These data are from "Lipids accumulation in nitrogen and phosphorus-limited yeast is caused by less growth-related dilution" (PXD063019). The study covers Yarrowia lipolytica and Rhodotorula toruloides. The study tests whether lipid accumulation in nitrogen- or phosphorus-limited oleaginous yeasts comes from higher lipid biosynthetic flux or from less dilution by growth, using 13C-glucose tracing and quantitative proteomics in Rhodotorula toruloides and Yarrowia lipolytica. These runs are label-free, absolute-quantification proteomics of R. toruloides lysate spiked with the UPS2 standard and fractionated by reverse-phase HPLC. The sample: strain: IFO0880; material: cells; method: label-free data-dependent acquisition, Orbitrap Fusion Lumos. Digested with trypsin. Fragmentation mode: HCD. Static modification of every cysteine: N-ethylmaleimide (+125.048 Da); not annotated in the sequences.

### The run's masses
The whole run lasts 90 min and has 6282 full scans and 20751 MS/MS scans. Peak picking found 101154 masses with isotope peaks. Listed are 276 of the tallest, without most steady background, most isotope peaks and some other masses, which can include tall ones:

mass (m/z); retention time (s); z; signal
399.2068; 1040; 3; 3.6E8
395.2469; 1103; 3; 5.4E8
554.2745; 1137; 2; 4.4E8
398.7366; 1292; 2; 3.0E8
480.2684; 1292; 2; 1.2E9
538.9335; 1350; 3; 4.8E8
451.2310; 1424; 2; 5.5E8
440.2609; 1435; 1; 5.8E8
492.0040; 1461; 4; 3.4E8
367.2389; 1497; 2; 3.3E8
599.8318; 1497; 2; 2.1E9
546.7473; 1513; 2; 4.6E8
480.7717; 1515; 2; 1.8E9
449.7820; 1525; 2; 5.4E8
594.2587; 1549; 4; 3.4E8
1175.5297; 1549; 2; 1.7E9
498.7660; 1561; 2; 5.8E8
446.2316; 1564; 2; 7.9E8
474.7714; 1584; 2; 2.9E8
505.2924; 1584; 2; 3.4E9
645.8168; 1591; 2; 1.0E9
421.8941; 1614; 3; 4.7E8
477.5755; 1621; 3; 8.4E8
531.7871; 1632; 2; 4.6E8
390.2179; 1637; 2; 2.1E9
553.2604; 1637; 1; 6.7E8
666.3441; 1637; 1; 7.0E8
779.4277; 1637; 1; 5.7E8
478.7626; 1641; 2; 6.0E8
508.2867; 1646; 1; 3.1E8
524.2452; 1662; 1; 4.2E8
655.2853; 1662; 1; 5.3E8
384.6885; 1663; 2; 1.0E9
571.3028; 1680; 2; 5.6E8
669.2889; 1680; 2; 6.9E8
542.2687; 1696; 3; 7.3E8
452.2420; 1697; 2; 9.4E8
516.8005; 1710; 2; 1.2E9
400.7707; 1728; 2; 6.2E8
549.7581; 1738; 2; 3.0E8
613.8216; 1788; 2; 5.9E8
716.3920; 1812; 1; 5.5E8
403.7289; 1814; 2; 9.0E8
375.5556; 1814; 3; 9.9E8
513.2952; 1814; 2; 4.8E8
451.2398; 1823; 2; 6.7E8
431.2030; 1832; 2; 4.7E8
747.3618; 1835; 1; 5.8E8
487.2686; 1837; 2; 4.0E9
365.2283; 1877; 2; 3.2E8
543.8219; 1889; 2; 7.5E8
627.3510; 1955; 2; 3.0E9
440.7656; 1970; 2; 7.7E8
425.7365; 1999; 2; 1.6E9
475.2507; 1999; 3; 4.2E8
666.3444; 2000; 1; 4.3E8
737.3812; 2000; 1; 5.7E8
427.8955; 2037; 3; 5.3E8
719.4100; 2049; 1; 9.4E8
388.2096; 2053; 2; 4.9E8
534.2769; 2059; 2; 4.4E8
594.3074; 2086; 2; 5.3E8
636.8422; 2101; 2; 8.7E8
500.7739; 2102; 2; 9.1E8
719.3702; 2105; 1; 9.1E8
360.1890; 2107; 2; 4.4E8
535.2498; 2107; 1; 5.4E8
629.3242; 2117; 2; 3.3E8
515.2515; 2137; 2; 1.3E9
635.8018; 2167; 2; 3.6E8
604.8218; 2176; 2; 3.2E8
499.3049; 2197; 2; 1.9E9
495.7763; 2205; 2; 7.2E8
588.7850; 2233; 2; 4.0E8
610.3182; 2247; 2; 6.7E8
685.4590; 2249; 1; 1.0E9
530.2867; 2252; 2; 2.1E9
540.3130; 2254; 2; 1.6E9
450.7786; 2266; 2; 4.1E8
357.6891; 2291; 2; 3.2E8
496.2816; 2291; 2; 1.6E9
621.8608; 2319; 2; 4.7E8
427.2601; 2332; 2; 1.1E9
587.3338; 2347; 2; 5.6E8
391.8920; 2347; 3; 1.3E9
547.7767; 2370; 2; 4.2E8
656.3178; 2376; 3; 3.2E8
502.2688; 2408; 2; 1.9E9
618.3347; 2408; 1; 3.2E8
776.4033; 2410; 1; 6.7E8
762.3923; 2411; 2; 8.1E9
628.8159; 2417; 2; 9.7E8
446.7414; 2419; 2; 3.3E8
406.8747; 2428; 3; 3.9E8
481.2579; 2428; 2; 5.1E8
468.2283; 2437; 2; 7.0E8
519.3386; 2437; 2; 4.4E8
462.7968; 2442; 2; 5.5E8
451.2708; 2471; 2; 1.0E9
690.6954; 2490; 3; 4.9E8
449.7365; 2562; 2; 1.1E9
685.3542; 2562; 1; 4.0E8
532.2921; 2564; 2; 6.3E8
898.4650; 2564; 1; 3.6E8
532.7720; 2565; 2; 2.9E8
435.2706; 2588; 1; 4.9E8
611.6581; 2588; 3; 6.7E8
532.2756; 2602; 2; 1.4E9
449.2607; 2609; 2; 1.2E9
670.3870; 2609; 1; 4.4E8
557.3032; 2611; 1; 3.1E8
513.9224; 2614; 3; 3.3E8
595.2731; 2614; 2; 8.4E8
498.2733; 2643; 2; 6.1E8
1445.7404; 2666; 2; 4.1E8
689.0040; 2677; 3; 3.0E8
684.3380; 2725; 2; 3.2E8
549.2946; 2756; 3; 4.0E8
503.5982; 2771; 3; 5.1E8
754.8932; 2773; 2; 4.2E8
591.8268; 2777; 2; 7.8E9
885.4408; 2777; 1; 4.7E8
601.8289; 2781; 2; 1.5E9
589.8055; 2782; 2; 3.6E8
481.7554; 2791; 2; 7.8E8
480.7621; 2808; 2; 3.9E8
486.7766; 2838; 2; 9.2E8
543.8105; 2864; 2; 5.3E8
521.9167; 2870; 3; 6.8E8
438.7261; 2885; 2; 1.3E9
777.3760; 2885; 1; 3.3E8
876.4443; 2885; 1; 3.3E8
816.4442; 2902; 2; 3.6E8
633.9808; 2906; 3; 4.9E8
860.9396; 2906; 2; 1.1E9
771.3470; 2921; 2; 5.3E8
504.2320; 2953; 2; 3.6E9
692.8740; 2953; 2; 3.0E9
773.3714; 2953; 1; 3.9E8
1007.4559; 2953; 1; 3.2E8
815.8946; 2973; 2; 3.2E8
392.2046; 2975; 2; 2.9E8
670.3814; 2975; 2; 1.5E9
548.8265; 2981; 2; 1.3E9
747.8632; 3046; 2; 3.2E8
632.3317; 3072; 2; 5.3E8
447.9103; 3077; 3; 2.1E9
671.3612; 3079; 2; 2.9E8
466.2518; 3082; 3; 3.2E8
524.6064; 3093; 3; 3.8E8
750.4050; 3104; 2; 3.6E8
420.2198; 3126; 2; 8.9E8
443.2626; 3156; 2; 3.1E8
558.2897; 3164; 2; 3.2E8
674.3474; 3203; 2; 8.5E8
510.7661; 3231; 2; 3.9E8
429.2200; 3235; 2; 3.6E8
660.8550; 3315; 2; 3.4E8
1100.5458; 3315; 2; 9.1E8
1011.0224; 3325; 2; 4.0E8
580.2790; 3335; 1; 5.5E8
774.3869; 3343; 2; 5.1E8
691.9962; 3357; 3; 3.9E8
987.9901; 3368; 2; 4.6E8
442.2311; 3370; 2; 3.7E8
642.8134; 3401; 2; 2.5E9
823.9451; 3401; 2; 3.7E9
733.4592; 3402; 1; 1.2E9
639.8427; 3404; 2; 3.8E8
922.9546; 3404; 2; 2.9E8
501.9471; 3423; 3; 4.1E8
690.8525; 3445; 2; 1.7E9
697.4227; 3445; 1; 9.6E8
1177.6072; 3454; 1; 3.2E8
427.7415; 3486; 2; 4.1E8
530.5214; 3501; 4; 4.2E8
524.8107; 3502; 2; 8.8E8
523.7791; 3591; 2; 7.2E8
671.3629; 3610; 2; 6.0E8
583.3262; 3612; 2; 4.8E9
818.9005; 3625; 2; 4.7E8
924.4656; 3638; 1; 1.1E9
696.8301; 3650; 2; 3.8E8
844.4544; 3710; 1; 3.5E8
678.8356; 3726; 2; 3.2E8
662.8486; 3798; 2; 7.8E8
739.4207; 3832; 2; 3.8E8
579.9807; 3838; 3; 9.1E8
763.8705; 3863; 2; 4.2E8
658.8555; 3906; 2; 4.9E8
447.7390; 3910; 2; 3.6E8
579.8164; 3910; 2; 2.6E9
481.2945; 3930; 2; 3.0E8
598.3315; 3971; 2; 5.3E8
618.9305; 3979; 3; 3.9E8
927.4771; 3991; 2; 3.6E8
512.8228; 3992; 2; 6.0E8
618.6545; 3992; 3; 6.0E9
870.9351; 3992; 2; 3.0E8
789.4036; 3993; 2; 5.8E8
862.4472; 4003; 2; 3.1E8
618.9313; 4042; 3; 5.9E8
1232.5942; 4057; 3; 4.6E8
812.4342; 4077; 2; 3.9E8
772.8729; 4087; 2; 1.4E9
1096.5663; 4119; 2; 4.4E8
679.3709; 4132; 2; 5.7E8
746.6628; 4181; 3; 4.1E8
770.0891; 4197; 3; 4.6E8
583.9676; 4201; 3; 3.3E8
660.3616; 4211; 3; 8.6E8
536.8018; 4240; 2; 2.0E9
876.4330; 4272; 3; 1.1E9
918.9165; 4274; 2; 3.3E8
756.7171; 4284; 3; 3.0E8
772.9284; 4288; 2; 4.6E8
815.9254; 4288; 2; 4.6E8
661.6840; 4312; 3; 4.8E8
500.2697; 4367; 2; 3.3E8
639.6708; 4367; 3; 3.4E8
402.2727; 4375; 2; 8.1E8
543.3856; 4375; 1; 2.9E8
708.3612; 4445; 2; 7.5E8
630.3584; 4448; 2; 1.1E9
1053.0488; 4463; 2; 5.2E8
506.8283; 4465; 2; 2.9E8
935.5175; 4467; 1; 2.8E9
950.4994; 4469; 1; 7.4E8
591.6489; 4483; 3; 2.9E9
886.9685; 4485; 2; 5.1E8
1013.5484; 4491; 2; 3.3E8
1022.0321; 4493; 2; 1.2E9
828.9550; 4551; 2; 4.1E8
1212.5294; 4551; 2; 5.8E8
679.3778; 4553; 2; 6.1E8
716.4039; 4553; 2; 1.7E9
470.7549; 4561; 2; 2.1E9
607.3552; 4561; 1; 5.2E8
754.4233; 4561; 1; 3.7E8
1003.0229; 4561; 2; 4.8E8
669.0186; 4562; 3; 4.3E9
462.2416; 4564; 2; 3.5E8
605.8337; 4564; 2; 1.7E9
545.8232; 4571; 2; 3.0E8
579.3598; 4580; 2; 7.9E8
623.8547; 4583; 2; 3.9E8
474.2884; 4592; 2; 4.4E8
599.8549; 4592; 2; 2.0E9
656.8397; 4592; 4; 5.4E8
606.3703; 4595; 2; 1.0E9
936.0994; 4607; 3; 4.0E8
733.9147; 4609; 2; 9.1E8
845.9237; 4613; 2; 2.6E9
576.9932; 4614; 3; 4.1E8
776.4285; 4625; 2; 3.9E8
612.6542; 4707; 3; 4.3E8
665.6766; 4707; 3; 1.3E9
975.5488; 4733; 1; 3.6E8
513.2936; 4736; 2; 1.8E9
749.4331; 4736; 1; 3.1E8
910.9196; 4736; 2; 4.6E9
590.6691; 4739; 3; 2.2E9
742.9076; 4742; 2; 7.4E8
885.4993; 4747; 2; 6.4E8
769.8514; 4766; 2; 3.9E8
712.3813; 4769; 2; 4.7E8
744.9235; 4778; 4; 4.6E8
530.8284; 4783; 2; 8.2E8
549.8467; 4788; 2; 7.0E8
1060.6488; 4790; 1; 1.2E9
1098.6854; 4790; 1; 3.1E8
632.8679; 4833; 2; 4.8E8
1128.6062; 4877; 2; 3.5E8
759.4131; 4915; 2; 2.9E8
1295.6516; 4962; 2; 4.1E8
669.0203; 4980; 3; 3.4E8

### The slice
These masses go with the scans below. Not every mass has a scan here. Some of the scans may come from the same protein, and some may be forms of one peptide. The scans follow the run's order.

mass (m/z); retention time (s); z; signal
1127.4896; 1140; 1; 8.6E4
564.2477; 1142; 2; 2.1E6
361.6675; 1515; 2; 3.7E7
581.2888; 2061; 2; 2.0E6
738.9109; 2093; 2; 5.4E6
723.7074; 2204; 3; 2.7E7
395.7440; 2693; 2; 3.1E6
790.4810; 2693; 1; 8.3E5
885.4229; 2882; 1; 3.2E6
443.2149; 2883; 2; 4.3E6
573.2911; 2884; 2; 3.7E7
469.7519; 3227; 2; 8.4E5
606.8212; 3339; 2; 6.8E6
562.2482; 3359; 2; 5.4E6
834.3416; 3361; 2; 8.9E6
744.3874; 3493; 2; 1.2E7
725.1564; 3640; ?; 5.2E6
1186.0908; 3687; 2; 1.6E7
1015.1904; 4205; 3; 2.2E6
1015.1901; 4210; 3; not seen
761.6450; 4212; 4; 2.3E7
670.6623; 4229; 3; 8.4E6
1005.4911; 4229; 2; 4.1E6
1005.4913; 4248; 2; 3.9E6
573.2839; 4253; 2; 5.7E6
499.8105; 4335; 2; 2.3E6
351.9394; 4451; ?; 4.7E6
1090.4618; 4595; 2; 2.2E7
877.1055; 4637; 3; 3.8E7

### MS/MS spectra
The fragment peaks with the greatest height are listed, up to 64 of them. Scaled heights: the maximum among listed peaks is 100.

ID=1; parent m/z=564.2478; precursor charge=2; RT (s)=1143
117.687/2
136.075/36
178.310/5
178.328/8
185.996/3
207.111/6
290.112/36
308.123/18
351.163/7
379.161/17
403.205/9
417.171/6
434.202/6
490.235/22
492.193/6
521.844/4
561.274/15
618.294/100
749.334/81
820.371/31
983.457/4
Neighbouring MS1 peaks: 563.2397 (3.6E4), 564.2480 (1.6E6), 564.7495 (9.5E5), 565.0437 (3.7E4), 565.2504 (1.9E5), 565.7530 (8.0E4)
Best hit: GSYAMGASGNGR
Confidence: 99%
From: Fcf2 pre-rRNA processing-domain containing protein (AAT19DRAFT_11214, A0A2S9ZXI1)
Ion assignments: 403.205 (y4), 490.235 (y5), 561.274 (y6), 618.294 (y7), 749.334 (y8), 820.371 (y9), 308.123 (b3), 379.161 (b4), 290.112 (b3-H2O), 492.193 (b5-H2O), 351.163 (a4), 136.075 (imm. Y)

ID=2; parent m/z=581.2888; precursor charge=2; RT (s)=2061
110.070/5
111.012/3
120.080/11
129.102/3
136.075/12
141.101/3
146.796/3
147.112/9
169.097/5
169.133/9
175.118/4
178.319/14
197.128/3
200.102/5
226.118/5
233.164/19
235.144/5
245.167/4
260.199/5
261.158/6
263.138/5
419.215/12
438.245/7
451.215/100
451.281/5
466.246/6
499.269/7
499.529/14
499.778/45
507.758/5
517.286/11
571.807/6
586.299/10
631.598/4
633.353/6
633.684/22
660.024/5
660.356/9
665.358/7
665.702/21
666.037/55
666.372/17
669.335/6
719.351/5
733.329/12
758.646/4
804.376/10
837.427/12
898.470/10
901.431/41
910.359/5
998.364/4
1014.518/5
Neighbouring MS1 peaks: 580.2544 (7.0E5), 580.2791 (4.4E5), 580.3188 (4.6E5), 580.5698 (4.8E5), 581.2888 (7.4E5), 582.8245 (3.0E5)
Best hit: FLPAM(ox)GPQER
Confidence: 99%
From: RHTO0S30e00826g1_1 (RHTO0S_30e00826g, A0A061BIA6)
Ion assignments: 175.118 (y1), 586.299 (y5), 733.329 (y6), 804.376 (y7), 901.431 (y8), 451.215 (y8²⁺), 1014.518 (y9), 507.758 (y9²⁺), 261.158 (b2), 669.335 (y6-CH4SO), 837.427 (y8-CH4SO), 419.215 (y8-CH4SO²⁺), 233.164 (a2), 120.080 (imm. F)

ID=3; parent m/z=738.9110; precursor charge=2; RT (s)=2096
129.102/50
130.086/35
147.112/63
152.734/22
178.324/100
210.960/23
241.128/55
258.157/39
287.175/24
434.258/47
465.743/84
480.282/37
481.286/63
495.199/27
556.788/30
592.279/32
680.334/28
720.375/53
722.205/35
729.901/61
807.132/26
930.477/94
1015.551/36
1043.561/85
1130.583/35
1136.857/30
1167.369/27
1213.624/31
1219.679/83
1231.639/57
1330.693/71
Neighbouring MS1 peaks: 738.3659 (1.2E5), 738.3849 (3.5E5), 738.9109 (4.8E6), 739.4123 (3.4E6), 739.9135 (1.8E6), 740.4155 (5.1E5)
Best hit: not identified

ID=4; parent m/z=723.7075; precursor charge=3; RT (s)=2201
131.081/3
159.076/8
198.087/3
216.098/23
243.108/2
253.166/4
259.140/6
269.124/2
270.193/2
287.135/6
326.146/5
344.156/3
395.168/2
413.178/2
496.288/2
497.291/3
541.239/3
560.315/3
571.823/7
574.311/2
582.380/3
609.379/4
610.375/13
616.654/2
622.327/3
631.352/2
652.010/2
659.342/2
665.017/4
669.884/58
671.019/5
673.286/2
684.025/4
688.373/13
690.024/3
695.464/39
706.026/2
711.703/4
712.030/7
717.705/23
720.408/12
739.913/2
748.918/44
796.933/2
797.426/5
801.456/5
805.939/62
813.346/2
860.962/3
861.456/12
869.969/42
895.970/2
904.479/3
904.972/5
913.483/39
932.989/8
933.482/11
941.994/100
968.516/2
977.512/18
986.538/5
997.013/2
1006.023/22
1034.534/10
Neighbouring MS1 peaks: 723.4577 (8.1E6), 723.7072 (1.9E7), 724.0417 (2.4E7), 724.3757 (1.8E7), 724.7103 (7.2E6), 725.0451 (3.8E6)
Best hit: TGGAGSQNGTPVRGGALGASQLGR
Confidence: 99%
From: Nucleoporin NSP1 (FGENESH: predicted gene_1.148, A0A0K3C6M9)
Ion assignments: 560.315 (y5), 631.352 (y6), 688.373 (y7), 801.456 (y8), 986.538 (y11), 571.823 (y12²⁺), 669.884 (y14²⁺), 720.408 (y15²⁺), 748.918 (y16²⁺), 805.939 (y17²⁺), 869.969 (y18²⁺), 913.483 (y19²⁺), 941.994 (y20²⁺), 977.512 (y21²⁺), 652.010 (y21³⁺), 1006.023 (y22²⁺), 671.019 (y22³⁺), 1034.534 (y23²⁺), 690.024 (y23³⁺), 159.076 (b2), 216.098 (b3), 287.135 (b4), 344.156 (b5), 673.286 (b8), 739.913 (y16-H2O²⁺), 796.933 (y17-H2O²⁺), 797.426 (y17-NH3²⁺), 860.962 (y18-H2O²⁺), 861.456 (y18-NH3²⁺), 904.479 (y19-H2O²⁺), 904.972 (y19-NH3²⁺), 932.989 (y20-H2O²⁺), 933.482 (y20-NH3²⁺), 997.013 (y22-H2O²⁺), 198.087 (b3-H2O), 269.124 (b4-H2O), 326.146 (b5-H2O), 413.178 (b6-H2O), 541.239 (b7-H2O), 813.346 (b10-H2O), 131.081 (a2), 259.140 (a4), 717.705 (precursor-H2O³⁺), 243.108 (internal QN)

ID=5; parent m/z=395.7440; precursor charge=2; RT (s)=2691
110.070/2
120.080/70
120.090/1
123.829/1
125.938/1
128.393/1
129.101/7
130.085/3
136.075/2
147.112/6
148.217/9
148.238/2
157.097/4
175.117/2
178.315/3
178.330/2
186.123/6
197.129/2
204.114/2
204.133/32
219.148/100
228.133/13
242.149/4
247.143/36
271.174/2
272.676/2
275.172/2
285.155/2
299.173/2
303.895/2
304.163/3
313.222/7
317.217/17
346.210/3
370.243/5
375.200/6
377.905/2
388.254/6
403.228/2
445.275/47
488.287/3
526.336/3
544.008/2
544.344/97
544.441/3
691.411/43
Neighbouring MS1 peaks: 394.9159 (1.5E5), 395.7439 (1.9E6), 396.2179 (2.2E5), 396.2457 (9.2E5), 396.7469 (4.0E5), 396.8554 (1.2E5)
Best hit: VFVGALGK
Confidence: 99%
From: BY PROTMAP: gi|647397094|emb|CDR39862.1| RHTO0S04e11056g1_1 [Rhodosporidium toruloides] (FGENESH: predicted gene_8.448, A0A0K3CJA5)
Ion assignments: 147.112 (y1), 204.133 (y2), 317.217 (y3), 388.254 (y4), 445.275 (y5), 544.344 (y6), 272.676 (y6²⁺), 691.411 (y7), 247.143 (b2), 346.210 (b3), 403.228 (b4), 129.101 (y1-H2O), 130.085 (y1-NH3), 186.123 (y2-H2O), 370.243 (y4-H2O), 219.148 (a2), 157.097 (internal VG), 228.133 (internal VGA), 242.149 (internal GAL), 304.163 (internal FVG), 375.200 (internal FVGA), 120.080 (imm. F)

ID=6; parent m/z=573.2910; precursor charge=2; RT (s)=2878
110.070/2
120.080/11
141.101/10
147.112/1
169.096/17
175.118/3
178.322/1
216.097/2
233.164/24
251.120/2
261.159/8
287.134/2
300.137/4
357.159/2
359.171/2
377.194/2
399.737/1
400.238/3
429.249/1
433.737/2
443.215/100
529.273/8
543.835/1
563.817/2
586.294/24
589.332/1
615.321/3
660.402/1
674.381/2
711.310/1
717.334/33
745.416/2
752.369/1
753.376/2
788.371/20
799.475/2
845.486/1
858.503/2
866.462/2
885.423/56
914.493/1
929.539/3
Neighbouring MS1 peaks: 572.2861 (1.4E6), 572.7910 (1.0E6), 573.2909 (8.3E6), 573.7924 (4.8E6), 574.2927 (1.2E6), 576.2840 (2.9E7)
Against scan 2, the neutral mass is about 16.00 Da lighter. Shared peaks include that scan's b2, y1 and y5. Moved by the same mass, divided by the ion's charge: that scan's y6 to 717.334, y7 to 788.371, y8 to 885.423, y8²⁺ to 443.215.
Best hit: FLPAMGPQER
Confidence: 99%
From: RHTO0S30e00826g1_1 (RHTO0S_30e00826g, A0A061BIA6)
Ion assignments: 175.118 (y1), 529.273 (y4), 586.294 (y5), 717.334 (y6), 359.171 (y6²⁺), 788.371 (y7), 885.423 (y8), 443.215 (y8²⁺), 261.159 (b2), 429.249 (b4), 287.134 (y2-NH3), 233.164 (a2), 141.101 (internal PA-CO), 169.096 (internal PA), 300.137 (internal PAM), 357.159 (internal PAMG), 120.080 (imm. F)

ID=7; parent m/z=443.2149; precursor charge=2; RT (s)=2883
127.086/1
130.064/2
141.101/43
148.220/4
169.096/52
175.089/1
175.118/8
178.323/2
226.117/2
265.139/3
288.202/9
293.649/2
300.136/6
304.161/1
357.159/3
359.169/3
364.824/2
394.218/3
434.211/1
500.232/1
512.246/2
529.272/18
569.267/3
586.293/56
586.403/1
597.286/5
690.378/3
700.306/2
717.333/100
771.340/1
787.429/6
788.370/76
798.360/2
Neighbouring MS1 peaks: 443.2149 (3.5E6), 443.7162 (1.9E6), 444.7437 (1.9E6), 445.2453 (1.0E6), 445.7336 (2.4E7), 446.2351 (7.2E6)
Compared with scan 6, the neutral mass is about 260.15 Da lighter. The two peak together, so the shorter may have broken off the longer in the ion source. Shared peaks include that scan's y1, y4, y5, y6, y6²⁺ and y7. Moved by the same mass: scan 6's b4 to 169.096 (b2 here).
Best hit: PAMGPQER
Confidence: 99%
From: RHTO0S30e00826g1_1 (RHTO0S_30e00826g, A0A061BIA6)
Ion assignments: 175.118 (y1), 304.161 (y2), 529.272 (y4), 265.139 (y4²⁺), 586.293 (y5), 293.649 (y5²⁺), 717.333 (y6), 359.169 (y6²⁺), 788.370 (y7), 169.096 (b2), 300.136 (b3), 357.159 (b4), 512.246 (y4-NH3), 569.267 (y5-NH3), 700.306 (y6-NH3), 771.340 (y7-NH3), 141.101 (a2), 434.211 (precursor-H2O²⁺), 226.117 (internal PQ)

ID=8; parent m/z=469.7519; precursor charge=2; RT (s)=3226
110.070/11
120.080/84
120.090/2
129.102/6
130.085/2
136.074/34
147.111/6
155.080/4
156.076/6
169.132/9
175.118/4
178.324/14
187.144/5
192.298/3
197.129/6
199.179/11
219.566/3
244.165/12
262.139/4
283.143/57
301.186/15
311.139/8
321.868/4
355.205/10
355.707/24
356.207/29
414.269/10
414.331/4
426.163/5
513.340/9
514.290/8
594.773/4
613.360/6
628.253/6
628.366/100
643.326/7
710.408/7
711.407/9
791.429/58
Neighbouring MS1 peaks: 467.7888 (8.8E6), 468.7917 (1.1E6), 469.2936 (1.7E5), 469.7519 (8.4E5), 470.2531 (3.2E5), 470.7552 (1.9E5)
Best hit: FYDVLGPK
Confidence: 99%
From: FGENESH: predicted gene_7.362 protein (FGENESH: predicted gene_7.362, A0A0K3CLN0)
Ion assignments: 147.111 (y1), 244.165 (y2), 301.186 (y3), 414.269 (y4), 513.340 (y5), 628.366 (y6), 791.429 (y7), 311.139 (b2), 426.163 (b3), 129.102 (y1-H2O), 130.085 (y1-NH3), 283.143 (a2), 155.080 (internal GP), 120.080 (imm. F), 136.074 (imm. Y)

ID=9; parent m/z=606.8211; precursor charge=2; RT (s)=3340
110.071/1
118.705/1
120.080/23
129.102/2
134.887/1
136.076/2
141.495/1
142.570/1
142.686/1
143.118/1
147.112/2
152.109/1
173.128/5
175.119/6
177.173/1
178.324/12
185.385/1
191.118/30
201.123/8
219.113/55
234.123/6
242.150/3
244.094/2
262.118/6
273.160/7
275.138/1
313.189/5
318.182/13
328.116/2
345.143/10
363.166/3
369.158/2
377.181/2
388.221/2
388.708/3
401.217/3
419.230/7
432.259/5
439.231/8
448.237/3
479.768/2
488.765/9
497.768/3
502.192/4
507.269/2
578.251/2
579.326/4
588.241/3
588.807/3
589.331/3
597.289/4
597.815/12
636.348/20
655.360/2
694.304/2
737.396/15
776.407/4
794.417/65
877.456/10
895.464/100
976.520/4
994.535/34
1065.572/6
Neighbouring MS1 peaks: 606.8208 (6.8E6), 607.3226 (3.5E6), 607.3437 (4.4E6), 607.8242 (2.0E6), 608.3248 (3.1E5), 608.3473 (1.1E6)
Best hit: FAVTGTGFSAVR
Confidence: 99%
From: NADH dehydrogenase [ubiquinone] 1 alpha subcomplex subunit 1 (AAT19DRAFT_15987, A0A2T0A5D5)
Ion assignments: 175.119 (y1), 432.259 (y4), 579.326 (y5), 636.348 (y6), 737.396 (y7), 794.417 (y8), 895.464 (y9), 448.237 (y9²⁺), 994.535 (y10), 497.768 (y10²⁺), 1065.572 (y11), 219.113 (b2), 318.182 (b3), 419.230 (b4), 776.407 (y8-H2O), 388.708 (y8-H2O²⁺), 877.456 (y9-H2O), 439.231 (y9-H2O²⁺), 976.520 (y10-H2O), 488.765 (y10-H2O²⁺), 401.217 (b4-H2O), 191.118 (a2), 597.815 (precursor-H2O²⁺), 173.128 (internal VT-CO), 201.123 (internal VT), 363.166 (internal GTGF), 120.080 (imm. F)

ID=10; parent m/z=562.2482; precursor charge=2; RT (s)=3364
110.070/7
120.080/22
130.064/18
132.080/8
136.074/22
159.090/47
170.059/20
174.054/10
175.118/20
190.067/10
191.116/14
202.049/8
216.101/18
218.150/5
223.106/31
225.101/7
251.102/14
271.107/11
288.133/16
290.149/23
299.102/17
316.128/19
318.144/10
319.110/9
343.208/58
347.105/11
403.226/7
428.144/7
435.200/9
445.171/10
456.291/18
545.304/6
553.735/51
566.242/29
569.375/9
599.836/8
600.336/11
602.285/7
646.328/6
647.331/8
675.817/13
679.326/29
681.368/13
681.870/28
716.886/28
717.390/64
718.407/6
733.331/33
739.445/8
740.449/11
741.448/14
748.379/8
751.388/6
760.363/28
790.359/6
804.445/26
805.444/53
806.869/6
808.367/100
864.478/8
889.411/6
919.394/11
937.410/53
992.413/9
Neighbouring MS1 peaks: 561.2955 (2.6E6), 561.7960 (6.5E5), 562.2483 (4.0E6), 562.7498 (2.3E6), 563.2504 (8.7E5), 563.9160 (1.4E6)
Best hit: WEELMMER
Confidence: 99%
From: NADH dehydrogenase [ubiquinone] 1 alpha subcomplex subunit 1 (AAT19DRAFT_15987, A0A2T0A5D5)
Ion assignments: 175.118 (y1), 435.200 (y3), 566.242 (y4), 679.326 (y5), 808.367 (y6), 937.410 (y7), 316.128 (b2), 445.171 (b3), 790.359 (y6-H2O), 919.394 (y7-H2O), 288.133 (a2), 553.735 (precursor-NH3²⁺), 159.090 (imm. W)

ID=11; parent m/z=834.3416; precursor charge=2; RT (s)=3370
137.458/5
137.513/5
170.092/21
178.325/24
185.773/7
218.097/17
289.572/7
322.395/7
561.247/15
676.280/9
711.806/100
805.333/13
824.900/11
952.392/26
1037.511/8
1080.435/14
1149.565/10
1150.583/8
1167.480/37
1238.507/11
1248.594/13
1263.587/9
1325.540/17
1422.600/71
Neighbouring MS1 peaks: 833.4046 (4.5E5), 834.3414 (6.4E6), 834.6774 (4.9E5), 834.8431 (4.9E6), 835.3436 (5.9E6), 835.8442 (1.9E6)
Best hit: NMPSASQFEDACSR
Confidence: 99%
From: BY PROTMAP: gi|647397094|emb|CDR39862.1| RHTO0S04e11056g1_1 [Rhodosporidium toruloides] (FGENESH: predicted gene_8.448, A0A0K3CJA5)
Ion assignments: 561.247 (y4), 676.280 (y5), 952.392 (y7), 1080.435 (y8), 1167.480 (y9), 1238.507 (y10), 1325.540 (y11), 1422.600 (y12), 711.806 (y12²⁺), 218.097 (a2)

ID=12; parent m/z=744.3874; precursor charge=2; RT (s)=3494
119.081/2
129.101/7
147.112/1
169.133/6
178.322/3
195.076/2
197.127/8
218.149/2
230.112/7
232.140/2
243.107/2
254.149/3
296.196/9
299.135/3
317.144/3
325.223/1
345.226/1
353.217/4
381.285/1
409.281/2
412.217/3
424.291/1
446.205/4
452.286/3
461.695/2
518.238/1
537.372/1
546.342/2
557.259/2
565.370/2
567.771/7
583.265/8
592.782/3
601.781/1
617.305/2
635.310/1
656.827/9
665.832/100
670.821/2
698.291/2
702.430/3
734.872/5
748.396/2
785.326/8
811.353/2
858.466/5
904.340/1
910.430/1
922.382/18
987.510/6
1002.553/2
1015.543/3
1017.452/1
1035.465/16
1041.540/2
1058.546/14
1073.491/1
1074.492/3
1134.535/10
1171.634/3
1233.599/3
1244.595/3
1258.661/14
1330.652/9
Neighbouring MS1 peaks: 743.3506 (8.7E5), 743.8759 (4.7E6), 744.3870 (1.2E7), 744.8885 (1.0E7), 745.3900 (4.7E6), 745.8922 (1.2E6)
Best hit: TQSIAEDPSTILGR
Confidence: 99%
From: BY PROTMAP: gi|647403442|emb|CDR49556.1| RHTO0S28e00342g1_1 [Rhodosporidium toruloides] (FGENESH: predicted gene_5.247, A0A0K3CI09)
Ion assignments: 232.140 (y2), 345.226 (y3), 858.466 (y8), 987.510 (y9), 1058.546 (y10), 1171.634 (y11), 1258.661 (y12), 230.112 (b2), 317.144 (b3), 299.135 (b3-H2O), 412.217 (b4-H2O)

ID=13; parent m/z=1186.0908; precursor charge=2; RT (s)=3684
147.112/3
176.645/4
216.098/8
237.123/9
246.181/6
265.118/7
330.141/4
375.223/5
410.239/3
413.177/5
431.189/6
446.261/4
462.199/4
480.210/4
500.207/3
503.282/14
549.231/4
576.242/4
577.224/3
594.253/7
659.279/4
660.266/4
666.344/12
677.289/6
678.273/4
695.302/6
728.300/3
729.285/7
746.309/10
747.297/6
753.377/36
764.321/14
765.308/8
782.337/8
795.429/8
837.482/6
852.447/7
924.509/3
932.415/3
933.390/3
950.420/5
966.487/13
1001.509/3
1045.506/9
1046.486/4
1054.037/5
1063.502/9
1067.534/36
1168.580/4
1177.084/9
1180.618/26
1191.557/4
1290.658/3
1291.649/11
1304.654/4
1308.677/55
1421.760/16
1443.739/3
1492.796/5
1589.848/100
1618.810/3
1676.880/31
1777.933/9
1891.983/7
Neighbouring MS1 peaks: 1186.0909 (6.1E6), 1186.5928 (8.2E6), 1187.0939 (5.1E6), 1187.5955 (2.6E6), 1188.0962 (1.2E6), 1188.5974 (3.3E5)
Best hit: TYSQNTSPAIQITNVSYGAEVK
Confidence: 99%
From: FK506-binding protein (FGENESH: predicted gene_3.656, A0A0K3C9D8)
Ion assignments: 147.112 (y1), 246.181 (y2), 375.223 (y3), 446.261 (y4), 503.282 (y5), 666.344 (y6), 753.377 (y7), 852.447 (y8), 966.487 (y9), 1067.534 (y10), 1180.618 (y11), 1308.677 (y12), 1421.760 (y13), 1492.796 (y14), 1589.848 (y15), 795.429 (y15²⁺), 1676.880 (y16), 1777.933 (y17), 1891.983 (y18), 1054.037 (y20²⁺), 265.118 (b2), 480.210 (b4), 594.253 (b5), 695.302 (b6), 782.337 (b7), 950.420 (b9), 1063.502 (b10), 1191.557 (b11), 1304.654 (b12), 1618.810 (b15), 1290.658 (y12-H2O), 1291.649 (y12-NH3), 1001.509 (y19-H2O²⁺), 462.199 (b4-H2O), 576.242 (b5-H2O), 577.224 (b5-NH3), 677.289 (b6-H2O), 678.273 (b6-NH3), 764.321 (b7-H2O), 765.308 (b7-NH3), 932.415 (b9-H2O), 933.390 (b9-NH3), 1046.486 (b10-NH3), 237.123 (a2), 1177.084 (precursor-H2O²⁺), 216.098 (internal SQ), 330.141 (internal SQN), 410.239 (internal PAIQ), 431.189 (internal SQNT)

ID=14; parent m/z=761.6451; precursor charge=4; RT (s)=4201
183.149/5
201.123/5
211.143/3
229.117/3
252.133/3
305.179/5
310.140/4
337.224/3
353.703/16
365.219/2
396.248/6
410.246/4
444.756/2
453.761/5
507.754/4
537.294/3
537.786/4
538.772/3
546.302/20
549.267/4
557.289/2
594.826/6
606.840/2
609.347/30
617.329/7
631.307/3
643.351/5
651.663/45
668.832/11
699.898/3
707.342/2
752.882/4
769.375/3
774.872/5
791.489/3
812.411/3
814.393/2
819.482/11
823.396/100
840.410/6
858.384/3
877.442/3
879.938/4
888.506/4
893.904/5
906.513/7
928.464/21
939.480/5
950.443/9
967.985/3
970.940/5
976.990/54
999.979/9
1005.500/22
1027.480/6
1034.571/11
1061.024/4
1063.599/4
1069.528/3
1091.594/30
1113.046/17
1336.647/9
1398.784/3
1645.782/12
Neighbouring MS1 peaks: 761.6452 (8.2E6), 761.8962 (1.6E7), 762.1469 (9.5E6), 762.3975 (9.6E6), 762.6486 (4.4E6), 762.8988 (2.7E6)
Best hit: ARPLGNPLSQGPPLPPDPYHVATFSETGK
Confidence: 99%
From: Glutamate-rich WD repeat-containing protein 1 (FGENESH: predicted gene_5.349, A0A0K3CDG0)
Ion assignments: 305.179 (y3), 769.375 (y7), 840.410 (y8), 939.480 (y9), 538.772 (y10²⁺), 1336.647 (y12), 668.832 (y12²⁺), 774.872 (y14²⁺), 1645.782 (y15), 823.396 (y15²⁺), 549.267 (y15³⁺), 879.938 (y16²⁺), 928.464 (y17²⁺), 976.990 (y18²⁺), 651.663 (y18³⁺), 1005.500 (y19²⁺), 1069.528 (y20²⁺), 1113.046 (y21²⁺), 812.411 (y23³⁺), 609.347 (b6), 353.703 (b7²⁺), 819.482 (b8), 410.246 (b8²⁺), 906.513 (b9), 453.761 (b9²⁺), 1034.571 (b10), 1091.594 (b11), 546.302 (b11²⁺), 594.826 (b12²⁺), 643.351 (b13²⁺), 1398.784 (b14), 699.898 (b14²⁺), 814.393 (y15-H2O²⁺), 967.985 (y18-H2O²⁺), 1061.024 (y20-NH3²⁺), 888.506 (b9-H2O), 444.756 (b9-H2O²⁺), 537.294 (b11-H2O²⁺), 537.786 (b11-NH3²⁺), 791.489 (a8), 1063.599 (a11), 183.149 (internal PL-CO), 201.123 (internal LS), 211.143 (internal PL), 252.133 (internal GPP), 310.140 (internal PPD), 365.219 (internal GPPL), 617.329 (internal PPLPPD)

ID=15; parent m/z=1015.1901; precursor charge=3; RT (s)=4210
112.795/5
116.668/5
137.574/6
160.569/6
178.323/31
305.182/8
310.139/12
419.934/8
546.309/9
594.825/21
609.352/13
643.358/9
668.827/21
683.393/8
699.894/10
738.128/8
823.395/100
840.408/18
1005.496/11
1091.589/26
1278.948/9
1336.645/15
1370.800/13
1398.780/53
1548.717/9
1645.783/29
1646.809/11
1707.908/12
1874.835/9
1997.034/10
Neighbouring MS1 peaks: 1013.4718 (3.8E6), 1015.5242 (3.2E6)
The same neutral mass as scan 14, at another charge and at about the same time. Shared peaks include that scan's b14²⁺, y3, y8, y12, y12²⁺, y15, y15²⁺ and y19²⁺.
Best hit: ARPLGNPLSQGPPLPPDPYHVATFSETGK
Confidence: 90%
From: Glutamate-rich WD repeat-containing protein 1 (FGENESH: predicted gene_5.349, A0A0K3CDG0)
Ion assignments: 305.182 (y3), 840.408 (y8), 1336.645 (y12), 668.827 (y12²⁺), 1548.717 (y14), 1645.783 (y15), 823.395 (y15²⁺), 1005.496 (y19²⁺), 609.352 (b6), 1091.589 (b11), 546.309 (b11²⁺), 594.825 (b12²⁺), 643.358 (b13²⁺), 1398.780 (b14), 699.894 (b14²⁺), 1707.908 (b17), 310.139 (internal PPD)

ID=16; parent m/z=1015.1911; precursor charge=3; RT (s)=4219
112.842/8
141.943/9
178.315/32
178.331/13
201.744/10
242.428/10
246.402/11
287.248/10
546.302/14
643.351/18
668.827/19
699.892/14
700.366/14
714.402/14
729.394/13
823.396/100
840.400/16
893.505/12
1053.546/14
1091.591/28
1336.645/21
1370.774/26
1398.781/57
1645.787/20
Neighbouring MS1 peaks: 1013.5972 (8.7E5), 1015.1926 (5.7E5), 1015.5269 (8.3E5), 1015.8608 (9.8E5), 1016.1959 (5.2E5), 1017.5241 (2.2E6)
Same neutral mass as scan 14, in a different charge state and at about the same time. Shared peaks include scan 14's b13²⁺, b14, b14²⁺, y8, y12, y12²⁺, y15 and y15²⁺.
Best hit: ARPLGNPLSQGPPLPPDPYHVATFSETGK
Confidence: 60%
From: Glutamate-rich WD repeat-containing protein 1 (FGENESH: predicted gene_5.349, A0A0K3CDG0), if the peptide is right
Ion assignments: 840.400 (y8), 1336.645 (y12), 668.827 (y12²⁺), 1645.787 (y15), 823.396 (y15²⁺), 1091.591 (b11), 546.302 (b11²⁺), 643.351 (b13²⁺), 1398.781 (b14), 699.892 (b14²⁺)

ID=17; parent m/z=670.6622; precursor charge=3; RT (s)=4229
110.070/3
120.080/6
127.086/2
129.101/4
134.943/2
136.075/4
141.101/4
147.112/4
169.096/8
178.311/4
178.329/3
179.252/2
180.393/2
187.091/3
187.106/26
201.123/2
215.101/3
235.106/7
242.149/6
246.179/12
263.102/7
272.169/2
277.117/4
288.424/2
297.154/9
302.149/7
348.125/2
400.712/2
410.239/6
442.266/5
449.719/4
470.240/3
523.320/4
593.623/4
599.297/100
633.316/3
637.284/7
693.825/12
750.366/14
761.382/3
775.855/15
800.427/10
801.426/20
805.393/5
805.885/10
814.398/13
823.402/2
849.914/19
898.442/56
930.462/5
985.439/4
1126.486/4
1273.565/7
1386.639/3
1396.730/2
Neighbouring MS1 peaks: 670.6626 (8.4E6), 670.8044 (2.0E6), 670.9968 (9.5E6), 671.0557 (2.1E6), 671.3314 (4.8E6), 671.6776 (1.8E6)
Best hit: DVPAQLLFCHQGQSDVK
Confidence: 99%
From: Glutamate-rich WD repeat-containing protein 1 (FGENESH: predicted gene_5.349, A0A0K3CDG0)
Ion assignments: 147.112 (y1), 246.179 (y2), 633.316 (y6), 761.382 (y7), 898.442 (y8), 449.719 (y8²⁺), 1126.486 (y9), 1273.565 (y10), 637.284 (y10²⁺), 1386.639 (y11), 693.825 (y11²⁺), 750.366 (y12²⁺), 814.398 (y13²⁺), 849.914 (y14²⁺), 599.297 (y15³⁺), 215.101 (b2), 129.101 (y1-H2O), 805.393 (y13-H2O²⁺), 805.885 (y13-NH3²⁺), 187.106 (a2), 141.101 (internal PA-CO), 169.096 (internal PA), 242.149 (internal QL), 297.154 (internal PAQ), 410.239 (internal PAQL), 523.320 (internal PAQLL), 110.070 (imm. H), 120.080 (imm. F)

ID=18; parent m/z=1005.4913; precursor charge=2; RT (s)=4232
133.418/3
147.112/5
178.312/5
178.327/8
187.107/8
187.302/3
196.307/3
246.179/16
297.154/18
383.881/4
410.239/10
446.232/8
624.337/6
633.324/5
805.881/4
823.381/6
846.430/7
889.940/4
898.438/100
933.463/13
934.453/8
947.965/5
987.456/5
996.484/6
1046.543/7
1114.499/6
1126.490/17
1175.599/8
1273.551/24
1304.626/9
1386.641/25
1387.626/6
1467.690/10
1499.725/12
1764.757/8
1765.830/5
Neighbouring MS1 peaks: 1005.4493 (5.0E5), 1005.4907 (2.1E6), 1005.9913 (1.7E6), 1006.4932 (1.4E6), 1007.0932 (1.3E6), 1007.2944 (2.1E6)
Same neutral mass as scan 17, in a different charge state and at about the same time. Shared peaks include scan 17's y1, y2, y6, y8, y9, y10 and y11.
Best hit: DVPAQLLFCHQGQSDVK
Confidence: 99%
From: Glutamate-rich WD repeat-containing protein 1 (FGENESH: predicted gene_5.349, A0A0K3CDG0)
Ion assignments: 147.112 (y1), 246.179 (y2), 633.324 (y6), 898.438 (y8), 1126.490 (y9), 1273.551 (y10), 1386.641 (y11), 1499.725 (y12), 947.965 (y16²⁺), 624.337 (b6), 805.881 (y13-NH3²⁺), 889.940 (y15-NH3²⁺), 187.107 (a2), 996.484 (precursor-H2O²⁺), 297.154 (internal PAQ), 410.239 (internal PAQL)

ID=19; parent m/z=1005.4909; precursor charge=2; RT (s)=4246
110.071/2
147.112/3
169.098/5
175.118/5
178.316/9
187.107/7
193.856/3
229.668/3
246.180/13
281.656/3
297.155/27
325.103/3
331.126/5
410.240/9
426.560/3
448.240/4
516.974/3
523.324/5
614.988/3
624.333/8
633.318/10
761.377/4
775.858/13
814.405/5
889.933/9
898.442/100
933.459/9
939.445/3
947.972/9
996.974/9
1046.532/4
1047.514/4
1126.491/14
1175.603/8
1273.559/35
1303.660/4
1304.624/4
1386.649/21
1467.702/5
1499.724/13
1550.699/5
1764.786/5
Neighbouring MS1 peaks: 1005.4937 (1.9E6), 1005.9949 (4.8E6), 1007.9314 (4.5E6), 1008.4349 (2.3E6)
The same precursor as scan 18 and at about the same time. Shared peaks include scan 18's y2, y6, y8, y9, y10, y11, y12 and y16²⁺.
Best hit: DVPAQLLFCHQGQSDVK
Confidence: 99%
From: Glutamate-rich WD repeat-containing protein 1 (FGENESH: predicted gene_5.349, A0A0K3CDG0)
Ion assignments: 147.112 (y1), 246.180 (y2), 448.240 (y4), 633.318 (y6), 761.377 (y7), 898.442 (y8), 1126.491 (y9), 1273.559 (y10), 1386.649 (y11), 1499.724 (y12), 814.405 (y13²⁺), 947.972 (y16²⁺), 624.333 (b6), 1764.786 (b15), 889.933 (y15-NH3²⁺), 187.107 (a2), 996.974 (precursor-NH3²⁺), 169.098 (internal PA), 297.155 (internal PAQ), 331.126 (internal QSD), 410.240 (internal PAQL), 523.324 (internal PAQLL), 110.071 (imm. H)

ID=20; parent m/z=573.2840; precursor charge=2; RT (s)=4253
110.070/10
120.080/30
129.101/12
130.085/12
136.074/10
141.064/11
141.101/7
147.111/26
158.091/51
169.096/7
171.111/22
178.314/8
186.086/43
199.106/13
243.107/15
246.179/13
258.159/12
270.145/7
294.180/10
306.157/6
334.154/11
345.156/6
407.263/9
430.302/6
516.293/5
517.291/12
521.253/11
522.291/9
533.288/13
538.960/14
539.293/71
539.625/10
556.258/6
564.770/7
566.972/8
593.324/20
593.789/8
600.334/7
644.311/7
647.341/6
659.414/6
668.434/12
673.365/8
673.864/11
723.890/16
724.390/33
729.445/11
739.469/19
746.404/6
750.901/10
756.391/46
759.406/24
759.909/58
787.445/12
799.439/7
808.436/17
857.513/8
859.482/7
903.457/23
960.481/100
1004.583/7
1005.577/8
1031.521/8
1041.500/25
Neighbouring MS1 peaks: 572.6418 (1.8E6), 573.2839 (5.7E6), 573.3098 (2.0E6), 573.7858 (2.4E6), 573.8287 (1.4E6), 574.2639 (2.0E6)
Best hit: NAGFYADLFK
Confidence: 99%
From: FGENESH: predicted gene_7.362 protein (FGENESH: predicted gene_7.362, A0A0K3CLN0)
Ion assignments: 147.111 (y1), 294.180 (y2), 407.263 (y3), 522.291 (y4), 593.324 (y5), 756.391 (y6), 903.457 (y7), 960.481 (y8), 1031.521 (y9), 186.086 (b2), 243.107 (b3), 129.101 (y1-H2O), 130.085 (y1-NH3), 158.091 (a2), 564.770 (precursor-NH3²⁺), 120.080 (imm. F), 136.074 (imm. Y)

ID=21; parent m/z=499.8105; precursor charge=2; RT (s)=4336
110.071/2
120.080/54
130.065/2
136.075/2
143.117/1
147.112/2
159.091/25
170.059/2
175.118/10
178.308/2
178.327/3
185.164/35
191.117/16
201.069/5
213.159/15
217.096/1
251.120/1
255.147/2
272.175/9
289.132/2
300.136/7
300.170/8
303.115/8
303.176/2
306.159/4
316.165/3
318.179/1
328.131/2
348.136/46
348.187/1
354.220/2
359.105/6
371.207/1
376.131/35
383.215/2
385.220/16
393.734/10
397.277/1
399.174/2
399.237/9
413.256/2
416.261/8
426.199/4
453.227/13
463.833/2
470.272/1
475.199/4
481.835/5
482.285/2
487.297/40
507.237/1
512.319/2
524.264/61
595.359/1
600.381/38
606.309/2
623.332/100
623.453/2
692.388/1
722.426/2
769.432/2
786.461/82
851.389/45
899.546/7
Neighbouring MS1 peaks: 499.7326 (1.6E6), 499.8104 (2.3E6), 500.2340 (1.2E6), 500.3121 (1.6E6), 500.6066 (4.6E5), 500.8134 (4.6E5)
Best hit: VLWLALQR
Confidence: 99%
From: BY PROTMAP: gi|647397094|emb|CDR39862.1| RHTO0S04e11056g1_1 [Rhodosporidium toruloides] (FGENESH: predicted gene_8.448, A0A0K3CJA5)
Ion assignments: 175.118 (y1), 303.176 (y2), 416.261 (y3), 487.297 (y4), 600.381 (y5), 786.461 (y6), 393.734 (y6²⁺), 899.546 (y7), 213.159 (b2), 399.237 (b3), 512.319 (b4), 470.272 (y4-NH3), 769.432 (y6-NH3), 385.220 (y6-NH3²⁺), 185.164 (a2), 371.207 (internal WLA), 413.256 (internal LWL), 159.091 (imm. W)

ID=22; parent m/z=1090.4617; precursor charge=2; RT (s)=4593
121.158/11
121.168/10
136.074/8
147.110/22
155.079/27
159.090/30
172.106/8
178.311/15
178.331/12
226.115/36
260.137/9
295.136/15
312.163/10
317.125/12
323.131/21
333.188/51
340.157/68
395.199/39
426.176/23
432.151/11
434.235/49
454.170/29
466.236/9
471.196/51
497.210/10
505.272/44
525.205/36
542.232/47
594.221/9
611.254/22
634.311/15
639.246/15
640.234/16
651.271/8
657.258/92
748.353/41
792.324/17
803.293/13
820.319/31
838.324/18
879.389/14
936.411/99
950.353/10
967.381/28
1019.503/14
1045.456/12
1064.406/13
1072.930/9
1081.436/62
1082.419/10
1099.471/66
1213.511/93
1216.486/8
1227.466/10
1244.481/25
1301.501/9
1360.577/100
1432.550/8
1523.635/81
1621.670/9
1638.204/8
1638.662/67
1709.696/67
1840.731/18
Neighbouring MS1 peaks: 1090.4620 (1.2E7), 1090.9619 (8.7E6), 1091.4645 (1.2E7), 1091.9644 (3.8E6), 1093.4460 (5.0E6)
Best hit: PGANMADYFNYGMNEATWK
Confidence: 99%
From: Pre-mRNA polyadenylation factor Fip1 domain-containing protein (FGENESH: predicted gene_1.552, A0A0K3CC11)
Ion assignments: 147.110 (y1), 333.188 (y2), 434.235 (y3), 505.272 (y4), 634.311 (y5), 748.353 (y6), 879.389 (y7), 936.411 (y8), 1099.471 (y9), 1213.511 (y10), 1360.577 (y11), 1523.635 (y12), 1638.662 (y13), 1709.696 (y14), 1840.731 (y15), 155.079 (b2), 226.115 (b3), 340.157 (b4), 471.196 (b5), 542.232 (b6), 657.258 (b7), 820.319 (b8), 967.381 (b9), 1081.436 (b10), 1244.481 (b11), 1301.501 (b12), 1432.550 (b13), 323.131 (b4-NH3), 454.170 (b5-NH3), 525.205 (b6-NH3), 639.246 (b7-H2O), 640.234 (b7-NH3), 803.293 (b8-NH3), 950.353 (b9-NH3), 1064.406 (b10-NH3), 1227.466 (b11-NH3), 312.163 (a4), 792.324 (a8), 1216.486 (a11), 317.125 (internal ANM), 432.151 (internal NMAD), 136.074 (imm. Y), 159.090 (imm. W)

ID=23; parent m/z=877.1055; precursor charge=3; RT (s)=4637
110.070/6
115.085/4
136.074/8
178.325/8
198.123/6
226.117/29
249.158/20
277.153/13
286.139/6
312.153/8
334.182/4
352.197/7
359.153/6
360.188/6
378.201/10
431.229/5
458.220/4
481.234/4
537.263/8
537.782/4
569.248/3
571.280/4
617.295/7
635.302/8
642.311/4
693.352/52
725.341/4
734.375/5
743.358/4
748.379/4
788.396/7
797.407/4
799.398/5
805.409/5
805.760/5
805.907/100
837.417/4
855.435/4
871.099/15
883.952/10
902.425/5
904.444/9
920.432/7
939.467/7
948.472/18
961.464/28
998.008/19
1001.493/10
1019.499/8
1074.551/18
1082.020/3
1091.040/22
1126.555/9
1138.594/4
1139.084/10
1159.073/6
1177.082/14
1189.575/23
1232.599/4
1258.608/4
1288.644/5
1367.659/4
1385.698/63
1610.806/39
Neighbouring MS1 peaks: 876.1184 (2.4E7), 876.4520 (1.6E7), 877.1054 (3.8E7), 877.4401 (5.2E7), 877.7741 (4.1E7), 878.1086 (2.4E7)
Best hit: IYTAGEVEGVPQPVDLGGSMIHGFR
Confidence: 99%
From: Amine oxidase domain-containing protein (FGENESH: predicted gene_8.217, A0A0K3CMU5)
Ion assignments: 904.444 (y8), 961.464 (y9), 481.234 (y9²⁺), 1074.551 (y10), 537.782 (y10²⁺), 1189.575 (y11), 1288.644 (y12), 1385.698 (y13), 693.352 (y13²⁺), 1610.806 (y15), 805.907 (y15²⁺), 855.435 (y16²⁺), 883.952 (y17²⁺), 948.472 (y18²⁺), 998.008 (y19²⁺), 1091.040 (y21²⁺), 1126.555 (y22²⁺), 1177.082 (y23²⁺), 1258.608 (y24²⁺), 277.153 (b2), 378.201 (b3), 635.302 (b6), 734.375 (b7), 920.432 (b9), 1019.499 (b10), 743.358 (y6-NH3), 748.379 (y14-H2O²⁺), 939.467 (y18-H2O²⁺), 360.188 (b3-H2O), 431.229 (b4-H2O), 617.295 (b6-H2O), 902.425 (b9-H2O), 1001.493 (b10-H2O), 249.158 (a2), 871.099 (precursor-H2O³⁺), 198.123 (internal PQ-CO), 226.117 (internal PQ), 286.139 (internal GEV), 312.153 (internal PVD), 359.153 (internal TAGE), 537.263 (internal PQPVD), 110.070 (imm. H), 136.074 (imm. Y)

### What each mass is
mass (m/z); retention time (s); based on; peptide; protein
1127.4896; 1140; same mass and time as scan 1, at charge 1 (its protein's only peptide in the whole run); GSYAMGASGNGR; Fcf2 pre-rRNA processing-domain containing protein (A0A2S9ZXI1) (rests on one peptide)
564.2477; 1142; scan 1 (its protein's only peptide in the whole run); GSYAMGASGNGR; Fcf2 pre-rRNA processing-domain containing protein (A0A2S9ZXI1) (rests on one peptide)
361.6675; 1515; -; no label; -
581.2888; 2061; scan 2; FLPAM(ox)GPQER; RHTO0S30e00826g1_1 (A0A061BIA6)
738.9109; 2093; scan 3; no label; -
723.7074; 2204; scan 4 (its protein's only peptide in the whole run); TGGAGSQNGTPVRGGALGASQLGR; Nucleoporin NSP1 (A0A0K3C6M9) (rests on one peptide)
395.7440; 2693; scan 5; VFVGALGK; BY PROTMAP: gi|647397094|emb|CDR39862.1| RHTO0S04e11056g1_1 [Rhodosporidium toruloides] (A0A0K3CJA5)
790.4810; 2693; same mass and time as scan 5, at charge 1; VFVGALGK; BY PROTMAP: gi|647397094|emb|CDR39862.1| RHTO0S04e11056g1_1 [Rhodosporidium toruloides] (A0A0K3CJA5)
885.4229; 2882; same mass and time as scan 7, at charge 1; PAMGPQER; RHTO0S30e00826g1_1 (A0A061BIA6)
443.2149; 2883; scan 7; PAMGPQER; RHTO0S30e00826g1_1 (A0A061BIA6)
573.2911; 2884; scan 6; FLPAMGPQER; RHTO0S30e00826g1_1 (A0A061BIA6)
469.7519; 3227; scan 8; FYDVLGPK; FGENESH: predicted gene_7.362 protein (A0A0K3CLN0)
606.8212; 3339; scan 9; FAVTGTGFSAVR; NADH dehydrogenase [ubiquinone] 1 alpha subcomplex subunit 1 (A0A2T0A5D5)
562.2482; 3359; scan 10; WEELMMER; NADH dehydrogenase [ubiquinone] 1 alpha subcomplex subunit 1 (A0A2T0A5D5)
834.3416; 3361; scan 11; NMPSASQFEDACSR; BY PROTMAP: gi|647397094|emb|CDR39862.1| RHTO0S04e11056g1_1 [Rhodosporidium toruloides] (A0A0K3CJA5)
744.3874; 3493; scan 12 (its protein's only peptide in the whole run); TQSIAEDPSTILGR; BY PROTMAP: gi|647403442|emb|CDR49556.1| RHTO0S28e00342g1_1 [Rhodosporidium toruloides] (A0A0K3CI09) (rests on one peptide)
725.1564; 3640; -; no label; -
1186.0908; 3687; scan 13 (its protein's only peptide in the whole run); TYSQNTSPAIQITNVSYGAEVK; FK506-binding protein (A0A0K3C9D8) (rests on one peptide)
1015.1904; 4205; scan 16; ARPLGNPLSQGPPLPPDPYHVATFSETGK (uncertain); Glutamate-rich WD repeat-containing protein 1 (A0A0K3CDG0), if the peptide is right
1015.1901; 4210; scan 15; ARPLGNPLSQGPPLPPDPYHVATFSETGK; Glutamate-rich WD repeat-containing protein 1 (A0A0K3CDG0)
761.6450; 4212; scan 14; ARPLGNPLSQGPPLPPDPYHVATFSETGK; Glutamate-rich WD repeat-containing protein 1 (A0A0K3CDG0)
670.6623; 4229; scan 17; DVPAQLLFCHQGQSDVK; Glutamate-rich WD repeat-containing protein 1 (A0A0K3CDG0)
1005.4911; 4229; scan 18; DVPAQLLFCHQGQSDVK; Glutamate-rich WD repeat-containing protein 1 (A0A0K3CDG0)
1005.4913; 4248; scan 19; DVPAQLLFCHQGQSDVK; Glutamate-rich WD repeat-containing protein 1 (A0A0K3CDG0)
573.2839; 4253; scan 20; NAGFYADLFK; FGENESH: predicted gene_7.362 protein (A0A0K3CLN0)
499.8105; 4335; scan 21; VLWLALQR; BY PROTMAP: gi|647397094|emb|CDR39862.1| RHTO0S04e11056g1_1 [Rhodosporidium toruloides] (A0A0K3CJA5)
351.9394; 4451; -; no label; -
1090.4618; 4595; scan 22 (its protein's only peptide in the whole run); PGANMADYFNYGMNEATWK; Pre-mRNA polyadenylation factor Fip1 domain-containing protein (A0A0K3CC11) (rests on one peptide)
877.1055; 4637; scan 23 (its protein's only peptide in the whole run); IYTAGEVEGVPQPVDLGGSMIHGFR; Amine oxidase domain-containing protein (A0A0K3CMU5) (rests on one peptide)

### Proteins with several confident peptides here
- Scans 2, 6 and 7: 2 peptides of RHTO0S30e00826g1_1 (RHTO0S_30e00826g, A0A061BIA6). These scans cover residues 187-196 of its 300 residues.
- Scans 5, 11 and 21: 3 peptides of BY PROTMAP: gi|647397094|emb|CDR39862.1| RHTO0S04e11056g1_1 [Rhodosporidium toruloides] (FGENESH: predicted gene_8.448, A0A0K3CJA5). These scans cover residues 97-110, 301-308 and 333-340 of its 368 residues.
- Scans 8 and 20: 2 peptides of FGENESH: predicted gene_7.362 protein (FGENESH: predicted gene_7.362, A0A0K3CLN0). These scans cover residues 94-111 of its 699 residues.
- Scans 9 and 10: 2 peptides of NADH dehydrogenase [ubiquinone] 1 alpha subcomplex subunit 1 (AAT19DRAFT_15987, A0A2T0A5D5). These scans cover residues 27-38 and 54-61 of its 104 residues.
- Scans 14, 15, 17, 18 and 19: 2 peptides of Glutamate-rich WD repeat-containing protein 1 (FGENESH: predicted gene_5.349, A0A0K3CDG0). These scans cover residues 201-229 and 462-478 of its 508 residues. Scan 16 may belong here too.